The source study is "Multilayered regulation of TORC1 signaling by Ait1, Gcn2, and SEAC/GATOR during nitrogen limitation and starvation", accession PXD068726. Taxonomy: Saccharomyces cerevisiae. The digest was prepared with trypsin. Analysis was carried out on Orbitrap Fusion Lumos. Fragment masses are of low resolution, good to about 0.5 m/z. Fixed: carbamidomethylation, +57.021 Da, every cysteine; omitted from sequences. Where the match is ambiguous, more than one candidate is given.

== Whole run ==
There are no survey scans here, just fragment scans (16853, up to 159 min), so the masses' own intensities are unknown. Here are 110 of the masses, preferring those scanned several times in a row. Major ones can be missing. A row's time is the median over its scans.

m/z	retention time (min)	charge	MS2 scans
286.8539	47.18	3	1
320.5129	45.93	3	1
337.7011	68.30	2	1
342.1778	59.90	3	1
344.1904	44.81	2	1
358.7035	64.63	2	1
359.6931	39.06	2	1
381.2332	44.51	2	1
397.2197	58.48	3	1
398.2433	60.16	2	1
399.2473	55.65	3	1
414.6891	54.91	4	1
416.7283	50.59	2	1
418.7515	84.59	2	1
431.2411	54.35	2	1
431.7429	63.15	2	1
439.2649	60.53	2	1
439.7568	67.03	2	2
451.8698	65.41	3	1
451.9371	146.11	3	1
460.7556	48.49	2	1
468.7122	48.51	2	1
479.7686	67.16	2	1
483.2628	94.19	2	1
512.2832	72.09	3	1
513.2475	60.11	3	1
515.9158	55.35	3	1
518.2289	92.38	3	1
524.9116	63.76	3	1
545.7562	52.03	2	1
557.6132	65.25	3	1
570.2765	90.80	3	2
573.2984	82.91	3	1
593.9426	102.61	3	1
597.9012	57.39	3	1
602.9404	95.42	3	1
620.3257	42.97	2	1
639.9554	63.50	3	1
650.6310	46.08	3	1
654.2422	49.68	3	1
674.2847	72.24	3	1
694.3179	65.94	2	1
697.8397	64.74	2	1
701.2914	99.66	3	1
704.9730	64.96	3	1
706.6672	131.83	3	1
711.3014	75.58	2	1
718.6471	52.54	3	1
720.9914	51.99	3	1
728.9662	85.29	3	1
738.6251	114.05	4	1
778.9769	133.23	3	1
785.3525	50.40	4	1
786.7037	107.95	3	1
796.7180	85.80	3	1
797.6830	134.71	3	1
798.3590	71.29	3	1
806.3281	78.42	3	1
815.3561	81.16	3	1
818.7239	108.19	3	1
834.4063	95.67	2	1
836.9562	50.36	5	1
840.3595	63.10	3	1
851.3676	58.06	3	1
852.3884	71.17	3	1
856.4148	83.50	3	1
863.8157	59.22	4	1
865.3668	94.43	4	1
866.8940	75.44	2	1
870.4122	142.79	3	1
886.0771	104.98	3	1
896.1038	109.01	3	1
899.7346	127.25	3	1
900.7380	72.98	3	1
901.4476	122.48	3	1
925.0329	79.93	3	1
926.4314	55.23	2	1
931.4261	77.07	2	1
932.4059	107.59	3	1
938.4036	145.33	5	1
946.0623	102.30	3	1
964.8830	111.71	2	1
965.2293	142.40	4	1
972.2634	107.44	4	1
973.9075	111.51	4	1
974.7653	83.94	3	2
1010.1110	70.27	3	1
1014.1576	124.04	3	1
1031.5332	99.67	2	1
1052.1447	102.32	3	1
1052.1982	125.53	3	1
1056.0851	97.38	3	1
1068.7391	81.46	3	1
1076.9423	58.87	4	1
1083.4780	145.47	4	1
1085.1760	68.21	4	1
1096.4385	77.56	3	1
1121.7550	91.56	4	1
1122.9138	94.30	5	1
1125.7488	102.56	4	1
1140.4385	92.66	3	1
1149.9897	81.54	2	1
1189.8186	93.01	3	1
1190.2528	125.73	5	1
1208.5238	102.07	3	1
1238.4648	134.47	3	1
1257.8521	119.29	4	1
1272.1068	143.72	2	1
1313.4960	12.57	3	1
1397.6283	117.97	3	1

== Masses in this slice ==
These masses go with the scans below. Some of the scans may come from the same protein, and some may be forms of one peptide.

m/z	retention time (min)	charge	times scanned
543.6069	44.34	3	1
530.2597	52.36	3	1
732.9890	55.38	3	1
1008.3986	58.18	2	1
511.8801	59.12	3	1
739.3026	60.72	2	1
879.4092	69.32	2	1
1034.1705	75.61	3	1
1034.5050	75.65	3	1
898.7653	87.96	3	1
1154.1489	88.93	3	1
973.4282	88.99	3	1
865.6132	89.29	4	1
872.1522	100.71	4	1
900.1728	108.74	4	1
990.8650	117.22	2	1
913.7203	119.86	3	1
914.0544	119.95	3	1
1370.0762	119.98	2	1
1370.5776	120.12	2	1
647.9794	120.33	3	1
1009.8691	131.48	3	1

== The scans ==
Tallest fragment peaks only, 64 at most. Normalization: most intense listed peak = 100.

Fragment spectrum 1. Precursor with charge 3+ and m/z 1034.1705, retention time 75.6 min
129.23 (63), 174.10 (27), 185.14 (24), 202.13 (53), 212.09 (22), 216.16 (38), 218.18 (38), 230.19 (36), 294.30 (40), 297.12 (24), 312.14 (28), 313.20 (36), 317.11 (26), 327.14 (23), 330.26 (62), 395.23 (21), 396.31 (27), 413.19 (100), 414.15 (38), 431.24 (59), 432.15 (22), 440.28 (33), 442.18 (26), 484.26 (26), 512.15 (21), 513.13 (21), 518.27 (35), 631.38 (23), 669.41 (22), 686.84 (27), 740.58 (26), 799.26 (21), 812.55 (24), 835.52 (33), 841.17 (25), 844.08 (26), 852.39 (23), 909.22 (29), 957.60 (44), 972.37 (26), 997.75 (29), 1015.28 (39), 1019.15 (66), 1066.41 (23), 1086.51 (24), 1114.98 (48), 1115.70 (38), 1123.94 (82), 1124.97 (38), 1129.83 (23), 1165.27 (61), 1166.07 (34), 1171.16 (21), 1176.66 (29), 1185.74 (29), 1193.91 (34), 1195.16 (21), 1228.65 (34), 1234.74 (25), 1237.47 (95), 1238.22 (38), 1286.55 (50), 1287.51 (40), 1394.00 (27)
Match: NSQTVSGTPITQTESKKEENET[+79.9663]ISNVAK (80%) / NSQTVSGT[+79.9663]PITQTESKKEENETISNVAK (5%)
The fragments leave the site open.
Protein: Transcription regulatory protein SNF2 (SNF2, P22082)
Fragment matches, assuming the first: 129.23 (y(1)-H2O), 174.10 (a(2)), 185.14 (b(2)-NH3), 202.13 (b(2)), 216.16 (y(4)++ or b(4)++), 218.18 (y(2)), 312.14 (b(3)-H2O), 317.11 (y(3)), 330.26 (b(3)), 413.19 (b(4)-H2O or y(4)-H2O), 431.24 (b(4) or y(4)), 518.27 (y(5)), 631.38 (y(6)), 812.55 (y(7)), 1086.51 (b(11) or y(10)-H3PO4), 1114.98 (y(19)++), 1165.27 (y(21)-H3PO4++)

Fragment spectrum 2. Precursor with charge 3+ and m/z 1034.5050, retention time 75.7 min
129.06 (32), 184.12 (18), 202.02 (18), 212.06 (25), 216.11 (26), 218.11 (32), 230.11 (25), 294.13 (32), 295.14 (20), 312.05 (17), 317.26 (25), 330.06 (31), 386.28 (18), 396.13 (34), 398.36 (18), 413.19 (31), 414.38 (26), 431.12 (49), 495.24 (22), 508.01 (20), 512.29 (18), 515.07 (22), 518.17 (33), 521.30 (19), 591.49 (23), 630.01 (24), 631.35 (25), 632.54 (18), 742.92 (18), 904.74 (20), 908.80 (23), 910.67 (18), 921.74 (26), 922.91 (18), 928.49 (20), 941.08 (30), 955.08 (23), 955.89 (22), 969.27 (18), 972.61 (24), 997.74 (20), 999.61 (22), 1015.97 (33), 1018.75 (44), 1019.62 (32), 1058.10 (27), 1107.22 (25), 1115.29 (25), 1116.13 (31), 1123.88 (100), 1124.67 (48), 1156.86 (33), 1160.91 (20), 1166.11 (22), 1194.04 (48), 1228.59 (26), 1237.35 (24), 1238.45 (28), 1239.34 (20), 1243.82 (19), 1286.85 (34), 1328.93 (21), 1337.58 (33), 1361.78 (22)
Match: NSQT[+79.9663]VSGTPITQTESKKEENETISNVAK as its M+1 isotope (35%) / NSQTVSGT[+79.9663]PITQTESKKEENETISNVAK as its M+1 isotope (30%) / NSQTVS[+79.9663]GTPITQTESKKEENETISNVAK as its M+1 isotope (15%)
The fragments leave the site open.
Protein: Transcription regulatory protein SNF2 (SNF2, P22082)
Fragment matches, assuming the first: 129.06 (y(1)-H2O), 184.12 (b(2)-H2O), 202.02 (b(2)), 216.11 (y(4)++), 218.11 (y(2)), 312.05 (b(3)-H2O), 317.26 (y(3)), 330.06 (b(3)), 413.19 (y(4)-H2O or b(4)-H3PO4), 431.12 (y(4)), 512.29 (b(5)-H3PO4), 518.17 (y(5)), 631.35 (y(6)), 1018.75 (y(18)++), 1123.88 (y(20)++), 1286.85 (b(24)-H3PO4++ or y(24)-H2O++), 1361.78 (y(12))

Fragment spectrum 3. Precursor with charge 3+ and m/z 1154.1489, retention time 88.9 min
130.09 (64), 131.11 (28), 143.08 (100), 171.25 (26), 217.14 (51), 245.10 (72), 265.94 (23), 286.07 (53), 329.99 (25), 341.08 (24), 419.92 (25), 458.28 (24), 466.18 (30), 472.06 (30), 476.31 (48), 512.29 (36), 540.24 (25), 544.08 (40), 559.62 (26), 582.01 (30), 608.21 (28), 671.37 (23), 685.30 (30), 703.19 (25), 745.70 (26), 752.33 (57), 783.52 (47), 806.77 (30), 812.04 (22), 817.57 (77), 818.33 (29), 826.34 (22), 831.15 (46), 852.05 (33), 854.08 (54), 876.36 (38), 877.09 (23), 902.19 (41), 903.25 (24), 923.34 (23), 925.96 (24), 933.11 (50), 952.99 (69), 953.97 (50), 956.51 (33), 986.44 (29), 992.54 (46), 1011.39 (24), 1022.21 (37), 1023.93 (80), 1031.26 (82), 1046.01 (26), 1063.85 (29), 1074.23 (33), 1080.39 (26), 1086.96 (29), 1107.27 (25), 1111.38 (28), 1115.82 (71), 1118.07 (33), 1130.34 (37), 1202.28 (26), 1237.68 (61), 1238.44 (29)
Match: GLDEDEDDGWSDEDES[+79.9663]NNRVAVDNKVEEAK as its M+1 isotope (65%) / GLDEDEDDGWS[+79.9663]DEDESNNRVAVDNKVEEAK as its M+1 isotope (20%)
The fragments leave the site open.
Protein: Actin cytoskeleton-regulatory complex protein PAN1 (PAN1, P32521)
Fragment matches, assuming the first: 143.08 (a(2)), 171.25 (b(2)), 286.07 (b(3)), 458.28 (y(4)-H2O), 476.31 (y(4)), 703.19 (y(6)), 817.57 (y(7)), 854.08 (b(15)++), 877.09 (y(15)++), 1031.26 (y(9)), 1063.85 (y(18)++), 1130.34 (b(19)++ or b(20)-H3PO4++)

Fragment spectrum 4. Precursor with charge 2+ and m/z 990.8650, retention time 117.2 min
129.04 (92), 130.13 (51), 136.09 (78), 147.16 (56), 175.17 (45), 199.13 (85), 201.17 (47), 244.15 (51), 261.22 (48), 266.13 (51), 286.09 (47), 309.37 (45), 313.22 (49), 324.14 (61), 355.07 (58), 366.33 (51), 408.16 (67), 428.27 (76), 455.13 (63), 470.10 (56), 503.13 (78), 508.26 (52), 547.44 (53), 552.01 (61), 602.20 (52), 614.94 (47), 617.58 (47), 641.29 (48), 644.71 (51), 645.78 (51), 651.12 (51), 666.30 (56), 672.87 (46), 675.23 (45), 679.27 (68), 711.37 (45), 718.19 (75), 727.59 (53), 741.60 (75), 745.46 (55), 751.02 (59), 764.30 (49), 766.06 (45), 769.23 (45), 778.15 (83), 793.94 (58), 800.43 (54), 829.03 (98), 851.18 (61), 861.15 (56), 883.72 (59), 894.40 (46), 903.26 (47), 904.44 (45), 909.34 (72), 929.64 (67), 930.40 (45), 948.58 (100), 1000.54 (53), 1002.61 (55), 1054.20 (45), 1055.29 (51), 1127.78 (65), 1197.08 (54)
Match: none found

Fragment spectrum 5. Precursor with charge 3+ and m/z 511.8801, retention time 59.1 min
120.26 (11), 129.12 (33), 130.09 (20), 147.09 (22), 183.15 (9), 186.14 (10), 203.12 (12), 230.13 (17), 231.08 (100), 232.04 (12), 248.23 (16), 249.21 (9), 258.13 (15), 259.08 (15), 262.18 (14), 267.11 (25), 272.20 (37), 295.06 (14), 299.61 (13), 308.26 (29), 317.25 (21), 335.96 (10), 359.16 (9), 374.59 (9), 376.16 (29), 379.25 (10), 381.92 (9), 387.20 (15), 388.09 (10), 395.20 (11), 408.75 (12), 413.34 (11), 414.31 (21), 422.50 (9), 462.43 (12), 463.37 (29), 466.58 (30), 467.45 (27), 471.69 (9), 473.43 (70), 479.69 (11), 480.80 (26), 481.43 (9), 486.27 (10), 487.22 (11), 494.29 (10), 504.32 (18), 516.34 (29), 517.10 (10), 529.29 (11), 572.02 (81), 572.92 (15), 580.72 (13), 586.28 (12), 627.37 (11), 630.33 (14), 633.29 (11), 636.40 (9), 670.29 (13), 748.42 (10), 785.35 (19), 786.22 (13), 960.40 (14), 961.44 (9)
Match: QFEVS[+79.9663]DDEKNDK (99%)
Protein: Transcription regulatory protein SNF2 (SNF2, P22082)
Fragment matches: 120.26 (Imm-F), 129.12 (y(1)-H2O), 147.09 (y(1)), 248.23 (a(2)), 258.13 (b(2)-H2O), 262.18 (y(2)), 359.16 (y(3)-NH3), 374.59 (y(6)++), 376.16 (y(3)), 387.20 (b(3)-H2O), 466.58 (b(8)-H3PO4++ or y(8)-H3PO4++), 486.27 (b(4)-H2O or y(4)-H2O), 487.22 (b(4)-NH3 or y(4)-NH3), 504.32 (y(4) or b(4)), 633.29 (y(5)), 748.42 (y(6))

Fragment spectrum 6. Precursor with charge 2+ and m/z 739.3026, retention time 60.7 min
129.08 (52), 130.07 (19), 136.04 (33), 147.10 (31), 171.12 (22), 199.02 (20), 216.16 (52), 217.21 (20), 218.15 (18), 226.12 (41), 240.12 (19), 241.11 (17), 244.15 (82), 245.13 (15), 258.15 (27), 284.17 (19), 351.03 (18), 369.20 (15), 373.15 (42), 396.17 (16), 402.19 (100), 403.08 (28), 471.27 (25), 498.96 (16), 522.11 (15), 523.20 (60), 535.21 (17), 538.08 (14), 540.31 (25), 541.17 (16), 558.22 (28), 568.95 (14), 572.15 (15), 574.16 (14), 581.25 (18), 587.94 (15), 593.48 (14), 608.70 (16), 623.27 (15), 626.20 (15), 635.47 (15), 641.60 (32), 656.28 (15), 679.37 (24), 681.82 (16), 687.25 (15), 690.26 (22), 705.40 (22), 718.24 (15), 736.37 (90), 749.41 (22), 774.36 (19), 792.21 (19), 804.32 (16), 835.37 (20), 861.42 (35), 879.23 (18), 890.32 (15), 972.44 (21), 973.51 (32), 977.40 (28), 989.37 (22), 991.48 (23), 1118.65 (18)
Match: NEEQSSFSS[+79.9663]PSAK (85%) / NEEQSSFS[+79.9663]SPSAK (10%)
The fragments leave the site open.
Protein: Actin cytoskeleton-regulatory complex protein PAN1 (PAN1, P32521)
Fragment matches, assuming the first: 129.08 (y(1)-H2O), 147.10 (y(1)), 216.16 (a(2)), 218.15 (y(2)), 226.12 (b(2)-H2O), 244.15 (b(2)), 373.15 (b(3)), 402.19 (y(4)), 403.08 (y(4) isotope), 471.27 (y(5)-H3PO4), 558.22 (y(6)-H3PO4), 568.95 (y(11)-H3PO4++), 656.28 (y(6)), 690.26 (precursor-H3PO4++), 705.40 (y(7)-H3PO4), 804.32 (b(7)-H2O), 890.32 (y(8)), 977.40 (y(9))

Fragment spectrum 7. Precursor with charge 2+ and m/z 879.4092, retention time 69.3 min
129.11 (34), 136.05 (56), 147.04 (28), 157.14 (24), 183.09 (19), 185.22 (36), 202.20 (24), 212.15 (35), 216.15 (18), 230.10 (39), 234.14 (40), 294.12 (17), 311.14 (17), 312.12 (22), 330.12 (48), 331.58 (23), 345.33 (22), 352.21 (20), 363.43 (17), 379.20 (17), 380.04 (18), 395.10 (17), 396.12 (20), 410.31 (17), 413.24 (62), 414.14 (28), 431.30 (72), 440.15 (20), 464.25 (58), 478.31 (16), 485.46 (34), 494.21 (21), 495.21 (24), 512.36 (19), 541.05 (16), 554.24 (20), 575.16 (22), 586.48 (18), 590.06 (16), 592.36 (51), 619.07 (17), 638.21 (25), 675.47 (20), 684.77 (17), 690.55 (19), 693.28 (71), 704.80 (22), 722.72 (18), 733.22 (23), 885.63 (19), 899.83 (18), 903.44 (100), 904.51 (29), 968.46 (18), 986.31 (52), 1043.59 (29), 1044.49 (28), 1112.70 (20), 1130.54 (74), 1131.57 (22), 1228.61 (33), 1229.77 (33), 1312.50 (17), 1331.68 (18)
Match: NSQTVSGT[+79.9663]PITQTESK (90%) / NSQTVS[+79.9663]GTPITQTESK (5%)
The fragments leave the site open.
Protein: Transcription regulatory protein SNF2 (SNF2, P22082)
Fragment matches, assuming the first: 129.11 (y(1)-H2O), 147.04 (y(1)), 202.20 (b(2)), 216.15 (y(2)-H2O), 234.14 (y(2)), 312.12 (b(3)-H2O), 330.12 (b(3)), 363.43 (y(3)), 413.24 (b(4)-H2O), 431.30 (b(4)), 464.25 (y(4)), 512.36 (b(5)-H2O), 592.36 (y(5)), 693.28 (y(6)), 903.44 (y(8)), 904.51 (y(8) isotope), 1043.59 (y(10)-H3PO4), 1130.54 (y(11)-H3PO4), 1131.57 (y(11)-H3PO4 isotope), 1228.61 (y(11)), 1229.77 (y(12)-H3PO4)

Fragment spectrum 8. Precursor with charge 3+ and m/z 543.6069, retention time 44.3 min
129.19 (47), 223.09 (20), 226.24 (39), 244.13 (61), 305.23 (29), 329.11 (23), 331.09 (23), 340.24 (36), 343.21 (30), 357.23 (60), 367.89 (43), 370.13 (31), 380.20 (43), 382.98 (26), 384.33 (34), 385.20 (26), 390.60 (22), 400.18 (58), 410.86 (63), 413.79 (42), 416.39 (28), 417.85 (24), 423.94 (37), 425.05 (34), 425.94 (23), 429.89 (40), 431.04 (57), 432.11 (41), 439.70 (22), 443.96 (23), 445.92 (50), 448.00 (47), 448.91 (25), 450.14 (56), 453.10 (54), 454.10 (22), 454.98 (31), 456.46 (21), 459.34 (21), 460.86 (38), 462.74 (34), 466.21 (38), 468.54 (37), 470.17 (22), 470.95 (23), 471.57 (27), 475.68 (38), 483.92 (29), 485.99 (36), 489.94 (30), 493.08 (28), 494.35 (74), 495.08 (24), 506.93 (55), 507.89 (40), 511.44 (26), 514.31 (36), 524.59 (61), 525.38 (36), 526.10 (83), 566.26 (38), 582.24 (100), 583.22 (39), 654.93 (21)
Match: REAPKPPANTS[+79.9663]PQR (85%)
Protein: Serine/threonine-protein kinase BCK1/SLK1/SSP31 (BCK1, Q01389)
Fragment matches: 129.19 (a(1)), 329.11 (a(3)), 357.23 (b(3)), 400.18 (y(3)), 475.68 (y(8)++), 524.59 (y(9)++), 582.24 (b(5)), 583.22 (b(5) isotope), 654.93 (b(12)-H2O++)

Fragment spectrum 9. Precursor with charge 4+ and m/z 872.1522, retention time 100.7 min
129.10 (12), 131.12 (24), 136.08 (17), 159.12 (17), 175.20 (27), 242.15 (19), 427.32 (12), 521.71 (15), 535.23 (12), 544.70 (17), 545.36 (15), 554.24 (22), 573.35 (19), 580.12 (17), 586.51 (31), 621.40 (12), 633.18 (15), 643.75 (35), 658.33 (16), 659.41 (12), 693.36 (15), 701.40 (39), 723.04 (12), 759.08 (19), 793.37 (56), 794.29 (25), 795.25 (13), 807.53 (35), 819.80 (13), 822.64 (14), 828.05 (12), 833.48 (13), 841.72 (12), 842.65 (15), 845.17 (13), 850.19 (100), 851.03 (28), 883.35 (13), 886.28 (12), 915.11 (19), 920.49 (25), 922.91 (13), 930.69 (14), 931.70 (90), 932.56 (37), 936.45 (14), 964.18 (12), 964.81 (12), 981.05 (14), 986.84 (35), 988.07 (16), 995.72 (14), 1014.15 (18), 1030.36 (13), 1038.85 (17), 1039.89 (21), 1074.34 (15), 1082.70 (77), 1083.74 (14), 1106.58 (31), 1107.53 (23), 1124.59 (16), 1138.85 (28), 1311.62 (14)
Match: VNNDHINESTVSSQYLS[+79.9663]DDDELSLRPATER as its M+1 isotope (98%)
Protein: Transposon Ty2-GR1 Gag polyprotein (TY2A-GR1, P0C2J2)
Fragment matches: 136.08 (Imm-Y), 175.20 (y(1)), 573.35 (y(5)), 580.12 (b(5)), 586.51 (y(10)++), 643.75 (y(11)++), 693.36 (b(6)), 701.40 (y(12)++), 759.08 (y(13)++), 793.37 (y(14)-H3PO4++), 807.53 (b(7)), 842.65 (y(7) or y(14)++), 845.17 (b(15)++), 850.19 (y(15)-H3PO4++), 931.70 (y(24)+++ or y(16)-H3PO4++), 936.45 (b(8)), 995.72 (y(17)-H3PO4++), 1082.70 (y(19)-H3PO4++), 1106.58 (b(10)-H2O), 1107.53 (b(10)-H2O isotope), 1124.59 (b(10))

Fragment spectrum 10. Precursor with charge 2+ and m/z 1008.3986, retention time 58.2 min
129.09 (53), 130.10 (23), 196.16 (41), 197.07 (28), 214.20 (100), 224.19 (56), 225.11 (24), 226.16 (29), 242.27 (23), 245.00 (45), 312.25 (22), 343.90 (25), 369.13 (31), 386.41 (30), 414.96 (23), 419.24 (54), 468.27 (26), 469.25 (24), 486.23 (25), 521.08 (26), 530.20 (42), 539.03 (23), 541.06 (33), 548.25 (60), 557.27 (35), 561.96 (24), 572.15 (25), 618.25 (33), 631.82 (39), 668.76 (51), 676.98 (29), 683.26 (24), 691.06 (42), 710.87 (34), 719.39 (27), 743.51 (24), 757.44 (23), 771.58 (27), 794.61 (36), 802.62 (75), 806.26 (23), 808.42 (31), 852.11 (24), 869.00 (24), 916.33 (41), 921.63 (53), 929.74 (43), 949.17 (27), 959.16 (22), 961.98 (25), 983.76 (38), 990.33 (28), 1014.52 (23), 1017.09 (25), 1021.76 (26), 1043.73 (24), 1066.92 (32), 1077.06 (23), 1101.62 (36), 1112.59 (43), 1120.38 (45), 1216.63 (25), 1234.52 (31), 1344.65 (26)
Match: QIEDAQNES[+79.9663]DEEETNGK (99%)
Protein: Actin cytoskeleton-regulatory complex protein PAN1 (PAN1, P32521)
Fragment matches: 129.09 (y(1)-H2O), 214.20 (a(2)), 224.19 (b(2)-H2O), 242.27 (b(2)), 419.24 (y(4)), 468.27 (b(4)-H2O), 486.23 (b(4)), 548.25 (y(5)), 557.27 (b(5)), 806.26 (y(7)), 921.63 (y(8)), 990.33 (y(9)-H3PO4), 1112.59 (b(10)-H3PO4)

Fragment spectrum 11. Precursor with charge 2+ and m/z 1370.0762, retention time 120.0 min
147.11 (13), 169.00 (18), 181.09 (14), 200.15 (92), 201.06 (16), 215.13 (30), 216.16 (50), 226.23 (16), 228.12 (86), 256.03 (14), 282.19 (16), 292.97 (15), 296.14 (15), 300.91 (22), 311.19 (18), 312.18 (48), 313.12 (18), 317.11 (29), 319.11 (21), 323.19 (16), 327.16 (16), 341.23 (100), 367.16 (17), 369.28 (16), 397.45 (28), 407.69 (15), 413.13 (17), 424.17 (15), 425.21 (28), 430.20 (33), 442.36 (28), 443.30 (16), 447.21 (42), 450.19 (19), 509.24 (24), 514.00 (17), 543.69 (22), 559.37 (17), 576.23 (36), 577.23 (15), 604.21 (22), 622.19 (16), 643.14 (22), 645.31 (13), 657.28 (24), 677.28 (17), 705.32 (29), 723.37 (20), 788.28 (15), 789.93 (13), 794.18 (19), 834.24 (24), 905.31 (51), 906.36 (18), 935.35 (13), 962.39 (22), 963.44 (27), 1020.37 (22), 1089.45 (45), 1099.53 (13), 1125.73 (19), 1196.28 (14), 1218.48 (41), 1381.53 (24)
Match: NLLTNTPVDYEYES[+79.9663]DAEEEQGDK (98%)
Protein: Ribosome biogenesis protein MAK21 (MAK21, Q12176)
Fragment matches: 147.11 (y(1)), 200.15 (a(2)), 228.12 (b(2)), 319.11 (y(3)), 323.19 (b(3)-H2O), 341.23 (b(3)), 424.17 (b(4)-H2O), 425.21 (b(4)-NH3), 430.20 (y(4)-NH3), 442.36 (b(4)), 447.21 (y(4)), 576.23 (y(5)), 577.23 (y(5) isotope), 657.28 (b(6)), 705.32 (y(6)), 834.24 (y(7)), 905.31 (y(8)), 906.36 (y(8) isotope), 1020.37 (y(9)), 1089.45 (y(10)-H3PO4), 1218.48 (y(11)-H3PO4), 1381.53 (y(12)-H3PO4)

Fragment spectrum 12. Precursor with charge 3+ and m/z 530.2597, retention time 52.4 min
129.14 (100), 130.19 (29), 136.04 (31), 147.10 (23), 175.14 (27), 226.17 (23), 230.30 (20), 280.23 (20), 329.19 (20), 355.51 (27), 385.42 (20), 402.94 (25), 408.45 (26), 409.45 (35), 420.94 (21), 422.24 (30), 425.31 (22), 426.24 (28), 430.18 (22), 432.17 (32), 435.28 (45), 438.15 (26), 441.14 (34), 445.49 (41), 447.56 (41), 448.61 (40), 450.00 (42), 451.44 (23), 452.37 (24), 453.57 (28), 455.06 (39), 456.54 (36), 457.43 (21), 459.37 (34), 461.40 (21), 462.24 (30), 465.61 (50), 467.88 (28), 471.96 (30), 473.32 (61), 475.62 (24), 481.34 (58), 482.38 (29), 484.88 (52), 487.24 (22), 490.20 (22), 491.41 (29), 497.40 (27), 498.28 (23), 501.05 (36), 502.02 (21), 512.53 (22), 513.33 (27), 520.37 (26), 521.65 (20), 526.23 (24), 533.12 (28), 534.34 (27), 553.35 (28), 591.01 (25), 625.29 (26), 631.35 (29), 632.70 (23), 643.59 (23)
Match: KTLT[+79.9663]PVKTS[+79.9663]PNSR (70%) / KT[+79.9663]LTPVKTS[+79.9663]PNSR (15%) / KTLT[+79.9663]PVKT[+79.9663]SPNSR (10%)
The fragments leave the site open.
Protein: Homeobox protein YOX1 (YOX1, P34161)
Fragment matches, assuming the first: 175.14 (y(1)), 230.30 (b(2)), 435.28 (y(7)++), 473.32 (y(4)), 484.88 (y(8)++)

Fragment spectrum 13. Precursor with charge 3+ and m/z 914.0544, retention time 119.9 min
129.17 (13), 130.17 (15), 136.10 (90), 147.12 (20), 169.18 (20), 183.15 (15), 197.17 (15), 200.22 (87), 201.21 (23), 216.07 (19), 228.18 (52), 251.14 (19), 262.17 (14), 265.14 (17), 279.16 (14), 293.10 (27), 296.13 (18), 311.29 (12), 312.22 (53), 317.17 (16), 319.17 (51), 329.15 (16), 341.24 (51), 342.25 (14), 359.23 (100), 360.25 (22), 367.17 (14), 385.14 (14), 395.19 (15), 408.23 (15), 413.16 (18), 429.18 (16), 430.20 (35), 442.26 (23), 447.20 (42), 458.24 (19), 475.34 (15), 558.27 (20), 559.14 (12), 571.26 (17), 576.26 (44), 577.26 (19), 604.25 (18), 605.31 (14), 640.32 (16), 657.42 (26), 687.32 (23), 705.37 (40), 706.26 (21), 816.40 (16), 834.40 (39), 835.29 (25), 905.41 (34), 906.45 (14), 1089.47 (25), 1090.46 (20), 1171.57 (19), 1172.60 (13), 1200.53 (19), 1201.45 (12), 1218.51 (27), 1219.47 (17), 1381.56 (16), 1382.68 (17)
Match: NLLTNTPVDYEYES[+79.9663]DAEEEQGDK as its M+1 isotope (95%)
Protein: Ribosome biogenesis protein MAK21 (MAK21, Q12176)
Fragment matches: 129.17 (y(1)-H2O), 136.10 (Imm-Y), 147.12 (y(1)), 200.22 (a(2)), 228.18 (b(2)), 262.17 (y(2)), 319.17 (y(3)), 341.24 (b(3)), 429.18 (y(4)-H2O), 430.20 (y(4)-NH3), 442.26 (b(4)), 447.20 (y(4)), 558.27 (y(5)-H2O), 576.26 (y(5)), 577.26 (y(5) isotope), 640.32 (b(6)-NH3), 657.42 (b(6)), 687.32 (y(6)-H2O), 705.37 (y(6)), 706.26 (y(6) isotope), 816.40 (y(7)-H2O), 834.40 (y(7)), 835.29 (y(7) isotope), 905.41 (y(8)), 906.45 (y(8) isotope), 1089.47 (y(10)-H3PO4), 1090.46 (y(10)-H3PO4 isotope), 1218.51 (y(11)-H3PO4), 1219.47 (y(11)-H3PO4 isotope), 1381.56 (y(12)-H3PO4), 1382.68 (y(12)-H3PO4 isotope)

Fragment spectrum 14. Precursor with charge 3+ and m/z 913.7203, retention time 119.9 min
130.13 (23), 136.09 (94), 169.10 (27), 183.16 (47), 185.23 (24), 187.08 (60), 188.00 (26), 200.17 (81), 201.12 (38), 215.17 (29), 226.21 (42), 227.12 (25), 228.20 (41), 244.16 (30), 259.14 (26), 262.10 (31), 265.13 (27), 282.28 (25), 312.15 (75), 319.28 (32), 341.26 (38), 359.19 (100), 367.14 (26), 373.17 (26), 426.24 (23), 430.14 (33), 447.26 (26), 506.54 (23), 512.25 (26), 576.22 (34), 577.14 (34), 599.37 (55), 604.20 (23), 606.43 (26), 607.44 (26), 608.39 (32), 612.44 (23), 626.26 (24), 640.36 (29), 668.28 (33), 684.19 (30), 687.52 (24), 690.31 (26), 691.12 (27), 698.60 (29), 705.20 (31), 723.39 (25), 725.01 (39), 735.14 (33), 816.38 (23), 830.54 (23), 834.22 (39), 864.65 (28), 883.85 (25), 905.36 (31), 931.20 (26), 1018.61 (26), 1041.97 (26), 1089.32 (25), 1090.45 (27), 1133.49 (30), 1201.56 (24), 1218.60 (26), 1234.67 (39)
The same neutral mass as scan 11, at another charge and at about the same time. The peaks in common include scan 11's b(2), b(3), y(3), y(4), y(5), y(6), y(7) and y(8).
Match: NLLTNTPVDYEYES[+79.9663]DAEEEQGDK (90%)
Protein: Ribosome biogenesis protein MAK21 (MAK21, Q12176)
Fragment matches: 130.13 (y(1)-NH3), 136.09 (Imm-Y), 200.17 (a(2)), 228.20 (b(2)), 262.10 (y(2)), 319.28 (y(3)), 341.26 (b(3)), 447.26 (y(4)), 576.22 (y(5)), 640.36 (b(6)-NH3), 705.20 (y(6)), 816.38 (y(7)-H2O), 834.22 (y(7)), 905.36 (y(8)), 1041.97 (y(17)++), 1089.32 (y(10)-H3PO4)

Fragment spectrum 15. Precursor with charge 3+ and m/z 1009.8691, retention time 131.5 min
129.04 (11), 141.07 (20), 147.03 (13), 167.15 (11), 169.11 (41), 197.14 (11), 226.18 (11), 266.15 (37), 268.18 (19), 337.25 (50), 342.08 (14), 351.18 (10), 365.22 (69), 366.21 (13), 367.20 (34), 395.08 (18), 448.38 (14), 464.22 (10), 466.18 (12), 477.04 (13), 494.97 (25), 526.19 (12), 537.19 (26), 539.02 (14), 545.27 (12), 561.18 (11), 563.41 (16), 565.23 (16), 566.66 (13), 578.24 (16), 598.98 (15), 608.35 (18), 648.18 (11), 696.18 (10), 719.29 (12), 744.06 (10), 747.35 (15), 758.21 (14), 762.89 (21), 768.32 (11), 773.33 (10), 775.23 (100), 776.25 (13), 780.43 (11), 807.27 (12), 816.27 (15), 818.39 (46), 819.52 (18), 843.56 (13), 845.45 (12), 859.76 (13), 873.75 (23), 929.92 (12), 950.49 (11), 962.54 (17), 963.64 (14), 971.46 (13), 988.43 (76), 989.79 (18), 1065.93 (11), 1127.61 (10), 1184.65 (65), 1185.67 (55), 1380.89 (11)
Match: APPVTAAPLPSVT[+79.9663]PVPPAVPVPQANTSNEK as its M+1 isotope (85%) / APPVTAAPLPS[+79.9663]VTPVPPAVPVPQANTSNEK as its M+1 isotope (15%)
The fragments leave the site open.
Protein: Actin cytoskeleton-regulatory complex protein PAN1 (PAN1, P32521)
Fragment matches, assuming the first: 141.07 (a(2)), 147.03 (y(1)), 169.11 (b(2)), 266.15 (b(3)), 337.25 (a(4)), 365.22 (b(4)), 366.21 (b(4) isotope), 466.18 (b(5)), 494.97 (y(9)++), 537.19 (b(6)), 578.24 (y(5)), 608.35 (b(7)), 775.23 (y(15)++), 818.39 (b(9)), 819.52 (b(9) isotope), 971.46 (y(9)-NH3 or b(21)-H3PO4++), 988.43 (y(9)), 1184.65 (y(11) or b(13)-H3PO4)

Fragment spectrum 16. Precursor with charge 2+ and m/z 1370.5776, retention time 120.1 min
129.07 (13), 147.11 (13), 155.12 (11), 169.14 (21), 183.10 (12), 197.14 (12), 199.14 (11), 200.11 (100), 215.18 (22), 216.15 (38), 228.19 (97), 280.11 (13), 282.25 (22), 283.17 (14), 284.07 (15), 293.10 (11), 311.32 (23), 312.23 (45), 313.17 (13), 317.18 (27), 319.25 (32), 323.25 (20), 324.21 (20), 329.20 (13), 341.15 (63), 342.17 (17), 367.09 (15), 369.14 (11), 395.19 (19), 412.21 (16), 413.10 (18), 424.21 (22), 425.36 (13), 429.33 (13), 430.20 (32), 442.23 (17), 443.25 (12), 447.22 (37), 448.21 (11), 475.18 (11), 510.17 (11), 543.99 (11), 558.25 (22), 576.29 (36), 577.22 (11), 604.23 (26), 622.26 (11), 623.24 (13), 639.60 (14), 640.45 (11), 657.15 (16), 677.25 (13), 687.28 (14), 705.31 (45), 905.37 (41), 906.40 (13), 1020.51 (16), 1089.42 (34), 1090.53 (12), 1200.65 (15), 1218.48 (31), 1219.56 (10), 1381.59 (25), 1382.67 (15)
Match: NLLTNTPVDYEYES[+79.9663]DAEEEQGDK as its M+1 isotope (95%)
Protein: Ribosome biogenesis protein MAK21 (MAK21, Q12176)
Fragment matches: 129.07 (y(1)-H2O), 147.11 (y(1)), 200.11 (a(2)), 228.19 (b(2)), 319.25 (y(3)), 323.25 (b(3)-H2O), 341.15 (b(3)), 424.21 (b(4)-H2O), 430.20 (y(4)-NH3), 442.23 (b(4)), 447.22 (y(4)), 448.21 (y(4) isotope), 558.25 (y(5)-H2O), 576.29 (y(5)), 577.22 (y(5) isotope), 687.28 (y(6)-H2O), 705.31 (y(6)), 905.37 (y(8)), 906.40 (y(8) isotope), 1020.51 (y(9)), 1089.42 (y(10)-H3PO4), 1090.53 (y(10)-H3PO4 isotope), 1218.48 (y(11)-H3PO4), 1219.56 (y(11)-H3PO4 isotope), 1381.59 (y(12)-H3PO4), 1382.67 (y(12)-H3PO4 isotope)

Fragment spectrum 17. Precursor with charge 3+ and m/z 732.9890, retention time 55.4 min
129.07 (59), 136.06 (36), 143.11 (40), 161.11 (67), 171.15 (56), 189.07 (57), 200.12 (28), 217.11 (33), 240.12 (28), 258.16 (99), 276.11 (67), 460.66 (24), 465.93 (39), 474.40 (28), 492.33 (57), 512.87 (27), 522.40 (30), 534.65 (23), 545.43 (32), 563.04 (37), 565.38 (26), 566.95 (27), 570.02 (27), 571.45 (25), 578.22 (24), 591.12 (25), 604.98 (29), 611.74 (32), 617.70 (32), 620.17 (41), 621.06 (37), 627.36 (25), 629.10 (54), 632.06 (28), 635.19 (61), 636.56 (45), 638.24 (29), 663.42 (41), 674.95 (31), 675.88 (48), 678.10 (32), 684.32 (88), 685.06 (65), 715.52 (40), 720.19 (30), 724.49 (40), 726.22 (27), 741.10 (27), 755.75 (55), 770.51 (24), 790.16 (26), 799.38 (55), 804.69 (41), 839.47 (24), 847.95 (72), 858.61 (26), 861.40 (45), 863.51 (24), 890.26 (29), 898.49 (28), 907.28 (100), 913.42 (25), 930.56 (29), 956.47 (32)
Match: STSESALS[+79.9663]PTKS[+79.9663]GPSKTDEK (55%) / STSES[+79.9663]ALSPTKS[+79.9663]GPSKTDEK (10%) / STSESALS[+79.9663]PT[+79.9663]KSGPSKTDEK (10%) / STSES[+79.9663]ALS[+79.9663]PTKSGPSKTDEK (5%)
The fragments leave the site open.
Protein: Serine/threonine-protein kinase BCK1/SLK1/SSP31 (BCK1, Q01389)
Fragment matches, assuming the first: 129.07 (y(1)-H2O), 161.11 (a(2)), 189.07 (b(2)), 276.11 (y(2) or b(3)), 492.33 (y(4)), 563.04 (b(6)), 620.17 (y(5)), 629.10 (y(11)++ or y(12)-H3PO4++), 678.10 (y(12)++), 861.40 (y(8)), 930.56 (y(9)-H3PO4)

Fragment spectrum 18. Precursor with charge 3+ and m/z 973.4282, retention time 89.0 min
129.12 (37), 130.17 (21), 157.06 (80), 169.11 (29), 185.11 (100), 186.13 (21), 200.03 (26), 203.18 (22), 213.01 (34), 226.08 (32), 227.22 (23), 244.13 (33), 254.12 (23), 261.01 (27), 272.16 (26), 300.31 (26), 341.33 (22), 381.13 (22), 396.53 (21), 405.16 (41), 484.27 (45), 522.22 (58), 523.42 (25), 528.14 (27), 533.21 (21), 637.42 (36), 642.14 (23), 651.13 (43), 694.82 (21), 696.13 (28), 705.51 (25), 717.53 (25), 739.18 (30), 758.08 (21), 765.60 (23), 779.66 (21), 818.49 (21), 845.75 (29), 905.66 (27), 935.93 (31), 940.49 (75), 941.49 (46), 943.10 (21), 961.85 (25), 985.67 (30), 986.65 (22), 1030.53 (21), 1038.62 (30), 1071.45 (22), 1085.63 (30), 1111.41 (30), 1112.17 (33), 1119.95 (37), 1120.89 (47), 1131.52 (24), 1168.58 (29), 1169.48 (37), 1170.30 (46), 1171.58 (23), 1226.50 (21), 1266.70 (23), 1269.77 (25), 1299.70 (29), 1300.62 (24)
Match: SPSPDPASLSSESERTAT[+79.9663]PQS[+79.9663]LQGSNK (20%) / SPSPDPASLSS[+79.9663]ESERTAT[+79.9663]PQSLQGSNK (15%) / SPSPDPASLSSES[+79.9663]ERTAT[+79.9663]PQSLQGSNK (10%) / SPSPDPASLSSESERT[+79.9663]AT[+79.9663]PQSLQGSNK (10%)
The fragments leave the site open.
Protein: Intermembrane lipid transfer protein VPS13 (VPS13, Q07878), if the peptide is right
Fragment matches, assuming the first: 129.12 (y(1)-H2O), 157.06 (a(2)), 185.11 (b(2)), 203.18 (y(4)++), 244.13 (a(3)), 254.12 (b(3)-H2O), 261.01 (y(2)), 272.16 (b(3)), 405.16 (y(4)), 484.27 (b(5)), 533.21 (y(5)), 739.18 (b(8)), 765.60 (y(13)-H2O++), 1038.62 (y(9)), 1169.48 (y(21)++), 1226.50 (y(23)-H3PO4++), 1266.70 (y(23)-H2O++)

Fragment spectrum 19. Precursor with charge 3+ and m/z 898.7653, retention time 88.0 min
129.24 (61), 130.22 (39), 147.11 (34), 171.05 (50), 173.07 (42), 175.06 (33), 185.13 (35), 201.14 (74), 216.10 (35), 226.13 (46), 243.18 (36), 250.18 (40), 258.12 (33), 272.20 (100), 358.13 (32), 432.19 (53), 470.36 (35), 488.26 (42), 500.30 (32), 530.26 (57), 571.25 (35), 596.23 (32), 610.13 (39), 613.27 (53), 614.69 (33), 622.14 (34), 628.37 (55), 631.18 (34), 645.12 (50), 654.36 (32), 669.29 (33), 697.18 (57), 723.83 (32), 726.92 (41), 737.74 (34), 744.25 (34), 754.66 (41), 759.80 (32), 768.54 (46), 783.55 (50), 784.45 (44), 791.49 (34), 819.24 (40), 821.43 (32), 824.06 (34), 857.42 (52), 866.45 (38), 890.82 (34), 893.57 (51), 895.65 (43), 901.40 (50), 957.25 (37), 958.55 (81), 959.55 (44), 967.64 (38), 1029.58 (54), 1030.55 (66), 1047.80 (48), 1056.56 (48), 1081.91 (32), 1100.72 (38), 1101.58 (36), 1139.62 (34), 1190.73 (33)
Match: SISS[+79.9663]ENSREQPQQIAGSSNLVEPR as its M+1 isotope (30%) / SIS[+79.9663]SENSREQPQQIAGSSNLVEPR as its M+1 isotope (30%) / SISSENS[+79.9663]REQPQQIAGSSNLVEPR as its M+1 isotope (25%) / S[+79.9663]ISSENSREQPQQIAGSSNLVEPR as its M+1 isotope (5%)
The fragments leave the site open.
Protein: Actin cytoskeleton-regulatory complex protein PAN1 (PAN1, P32521)
Fragment matches, assuming the first: 173.07 (a(2)), 175.06 (y(1)), 201.14 (b(2)), 272.20 (y(2)), 500.30 (y(4)), 613.27 (y(5)), 901.40 (y(8)), 958.55 (y(9)), 959.55 (y(9) isotope), 1029.58 (y(10))

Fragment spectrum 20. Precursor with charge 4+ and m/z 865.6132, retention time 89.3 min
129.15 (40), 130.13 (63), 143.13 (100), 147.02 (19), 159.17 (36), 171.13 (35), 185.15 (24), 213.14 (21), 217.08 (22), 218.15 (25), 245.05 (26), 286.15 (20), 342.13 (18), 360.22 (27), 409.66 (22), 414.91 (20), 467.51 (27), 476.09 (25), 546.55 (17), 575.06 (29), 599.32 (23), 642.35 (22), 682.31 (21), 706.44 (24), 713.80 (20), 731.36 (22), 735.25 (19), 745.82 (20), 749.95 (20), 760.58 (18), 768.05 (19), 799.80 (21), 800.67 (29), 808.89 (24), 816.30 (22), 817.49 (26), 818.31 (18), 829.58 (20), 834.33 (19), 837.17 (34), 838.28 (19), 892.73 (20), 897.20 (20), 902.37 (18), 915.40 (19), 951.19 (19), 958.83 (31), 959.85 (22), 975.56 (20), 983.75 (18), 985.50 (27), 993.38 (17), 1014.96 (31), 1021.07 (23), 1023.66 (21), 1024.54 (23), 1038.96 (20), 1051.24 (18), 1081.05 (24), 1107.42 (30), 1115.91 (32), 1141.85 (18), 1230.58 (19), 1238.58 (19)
Match: GLDEDEDDGWS[+79.9663]DEDESNNRVAVDNKVEEAK (90%)
Protein: Actin cytoskeleton-regulatory complex protein PAN1 (PAN1, P32521)
Fragment matches: 129.15 (y(1)-H2O), 130.13 (y(1)-NH3), 143.13 (a(2)), 147.02 (y(1)), 159.17 (Imm-W), 171.13 (b(2)), 218.15 (y(2)), 286.15 (b(3)), 476.09 (y(4)), 817.49 (y(7)), 837.17 (y(15)++), 915.40 (y(8)-NH3), 958.83 (y(17)++), 1023.66 (y(18)++), 1081.05 (y(19)++ or b(19)-H3PO4++), 1115.91 (y(20)-H3PO4++)

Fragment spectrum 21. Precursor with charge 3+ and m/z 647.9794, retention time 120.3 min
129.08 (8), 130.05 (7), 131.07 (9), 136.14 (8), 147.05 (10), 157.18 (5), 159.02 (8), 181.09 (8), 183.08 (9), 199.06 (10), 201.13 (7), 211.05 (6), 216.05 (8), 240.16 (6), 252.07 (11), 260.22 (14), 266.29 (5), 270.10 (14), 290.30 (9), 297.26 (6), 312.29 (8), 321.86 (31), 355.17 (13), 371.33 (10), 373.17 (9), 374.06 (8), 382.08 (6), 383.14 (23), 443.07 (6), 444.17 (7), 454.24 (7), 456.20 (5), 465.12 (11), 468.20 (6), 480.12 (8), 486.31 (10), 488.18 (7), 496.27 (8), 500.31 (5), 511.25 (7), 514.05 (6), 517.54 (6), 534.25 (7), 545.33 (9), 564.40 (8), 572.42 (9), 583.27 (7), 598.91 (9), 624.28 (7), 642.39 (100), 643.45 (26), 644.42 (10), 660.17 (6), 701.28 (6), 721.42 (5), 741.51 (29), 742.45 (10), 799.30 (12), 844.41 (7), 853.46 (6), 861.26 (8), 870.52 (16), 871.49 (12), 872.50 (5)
Match: ASQSS[+79.9663]DSESIEVPTAILK (35%) / ASQS[+79.9663]SDSESIEVPTAILK (30%) / ASQSSDS[+79.9663]ESIEVPTAILK (20%) / ASQSSDSES[+79.9663]IEVPTAILK (10%)
The fragments leave the site open.
Protein: Intermembrane lipid transfer protein VPS13 (VPS13, Q07878)
Fragment matches, assuming the first: 129.08 (y(1)-H2O), 131.07 (a(2)), 147.05 (y(1)), 159.02 (b(2)), 260.22 (y(2)), 270.10 (b(3)-NH3), 321.86 (y(6)++), 355.17 (y(3)-H2O), 371.33 (y(7)++), 373.17 (y(3)), 443.07 (b(5)-H3PO4), 480.12 (b(9)++), 545.33 (y(5)), 642.39 (y(6)), 643.45 (y(6) isotope), 741.51 (y(7)), 742.45 (y(7) isotope), 853.46 (y(8)-NH3), 861.26 (b(9)-H3PO4), 870.52 (y(8))

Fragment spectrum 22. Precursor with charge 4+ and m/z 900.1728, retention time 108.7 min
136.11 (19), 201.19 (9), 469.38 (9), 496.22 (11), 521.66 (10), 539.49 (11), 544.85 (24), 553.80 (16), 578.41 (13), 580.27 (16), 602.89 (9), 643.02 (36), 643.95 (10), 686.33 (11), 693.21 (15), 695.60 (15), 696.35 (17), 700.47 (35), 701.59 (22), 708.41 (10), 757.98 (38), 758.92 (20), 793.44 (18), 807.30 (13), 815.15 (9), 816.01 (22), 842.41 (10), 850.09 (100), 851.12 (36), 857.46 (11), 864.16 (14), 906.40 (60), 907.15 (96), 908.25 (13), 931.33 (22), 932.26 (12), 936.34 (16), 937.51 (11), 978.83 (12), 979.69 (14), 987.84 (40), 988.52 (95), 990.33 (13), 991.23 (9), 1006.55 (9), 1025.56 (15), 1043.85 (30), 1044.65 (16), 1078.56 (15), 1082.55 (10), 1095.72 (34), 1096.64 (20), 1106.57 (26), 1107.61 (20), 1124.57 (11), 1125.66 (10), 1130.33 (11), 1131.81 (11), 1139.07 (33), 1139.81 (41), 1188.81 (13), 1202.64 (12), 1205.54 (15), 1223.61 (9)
Match: VNNDHINESTVSSQYLS[+79.9663]DDDELSLRPATERI (99%)
Protein: Transposon Ty2-GR1 Gag polyprotein (TY2A-GR1, P0C2J2)
Fragment matches: 136.11 (Imm-Y), 578.41 (y(10)++), 580.27 (b(5)), 643.02 (y(11)++), 686.33 (y(6)), 693.21 (b(6)), 700.47 (y(12)++), 757.98 (y(13)++), 807.30 (b(7)), 842.41 (y(7)), 850.09 (y(15)-H3PO4++), 906.40 (y(16)-H3PO4++), 931.33 (y(24)+++), 936.34 (b(8)), 937.51 (b(8) isotope), 1025.56 (y(9)-NH3), 1095.72 (y(19)-H3PO4++), 1106.57 (b(10)-H2O), 1107.61 (b(10)-H2O isotope), 1124.57 (b(10)), 1139.07 (y(20)-H3PO4++), 1205.54 (b(11)-H2O), 1223.61 (b(11))

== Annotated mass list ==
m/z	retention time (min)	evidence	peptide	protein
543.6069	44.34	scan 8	REAPKPPANTS[+79.9663]PQR	BCK1
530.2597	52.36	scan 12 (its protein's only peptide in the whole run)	KTLT[+79.9663]PVKTS[+79.9663]PNSR (site uncertain)	YOX1 (rests on one peptide)
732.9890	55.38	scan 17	STSESALS[+79.9663]PTKS[+79.9663]GPSKTDEK (site uncertain)	BCK1
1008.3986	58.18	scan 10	QIEDAQNES[+79.9663]DEEETNGK	PAN1
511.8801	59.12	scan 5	QFEVS[+79.9663]DDEKNDK	SNF2
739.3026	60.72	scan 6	NEEQSSFSS[+79.9663]PSAK (site uncertain)	PAN1
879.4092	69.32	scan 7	NSQTVSGT[+79.9663]PITQTESK (site uncertain)	SNF2
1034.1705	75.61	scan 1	NSQTVSGTPITQTESKKEENET[+79.9663]ISNVAK (site uncertain)	SNF2
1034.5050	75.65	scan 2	NSQT[+79.9663]VSGTPITQTESKKEENETISNVAK as its M+1 isotope (site uncertain)	SNF2
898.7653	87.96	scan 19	SISS[+79.9663]ENSREQPQQIAGSSNLVEPR as its M+1 isotope (site uncertain)	PAN1
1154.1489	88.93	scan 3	GLDEDEDDGWSDEDES[+79.9663]NNRVAVDNKVEEAK as its M+1 isotope (site uncertain)	PAN1
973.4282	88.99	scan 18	SPSPDPASLSSESERTAT[+79.9663]PQS[+79.9663]LQGSNK (only a guess)	VPS13, if the peptide is right
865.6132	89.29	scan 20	GLDEDEDDGWS[+79.9663]DEDESNNRVAVDNKVEEAK	PAN1
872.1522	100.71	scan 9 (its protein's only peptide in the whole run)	VNNDHINESTVSSQYLS[+79.9663]DDDELSLRPATER as its M+1 isotope	TY2A-GR1 (rests on one peptide)
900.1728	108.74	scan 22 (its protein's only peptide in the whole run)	VNNDHINESTVSSQYLS[+79.9663]DDDELSLRPATERI	TY2A-GR1 (rests on one peptide)
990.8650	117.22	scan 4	unassigned	-
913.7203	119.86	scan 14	NLLTNTPVDYEYES[+79.9663]DAEEEQGDK	MAK21
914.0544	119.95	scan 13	NLLTNTPVDYEYES[+79.9663]DAEEEQGDK as its M+1 isotope	MAK21
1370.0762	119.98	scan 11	NLLTNTPVDYEYES[+79.9663]DAEEEQGDK	MAK21
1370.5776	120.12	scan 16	NLLTNTPVDYEYES[+79.9663]DAEEEQGDK as its M+1 isotope	MAK21
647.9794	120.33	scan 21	ASQSS[+79.9663]DSESIEVPTAILK (site uncertain)	VPS13
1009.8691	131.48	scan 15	APPVTAAPLPSVT[+79.9663]PVPPAVPVPQANTSNEK as its M+1 isotope (site uncertain)	PAN1

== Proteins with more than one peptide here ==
- Scans 1, 2, 5 and 7: 3 peptides of Transcription regulatory protein SNF2 (SNF2, P22082). These scans cover residues 376-403 and 1371-1382 of its 1703 residues.
- Scans 3, 6, 10, 15, 19 and 20: 5 peptides of Actin cytoskeleton-regulatory complex protein PAN1 (PAN1, P32521). These scans cover residues 740-752, 1047-1070, 1172-1188, 1271-1300 and 1309-1338 of its 1480 residues.
- Scans 8 and 17: 2 peptides of Serine/threonine-protein kinase BCK1/SLK1/SSP31 (BCK1, Q01389). These scans cover residues 259-278 and 806-819 of its 1478 residues.
- Scans 9 and 22: 2 peptides of Transposon Ty2-GR1 Gag polyprotein (TY2A-GR1, P0C2J2). These scans cover residues 408-438 of its 438 residues.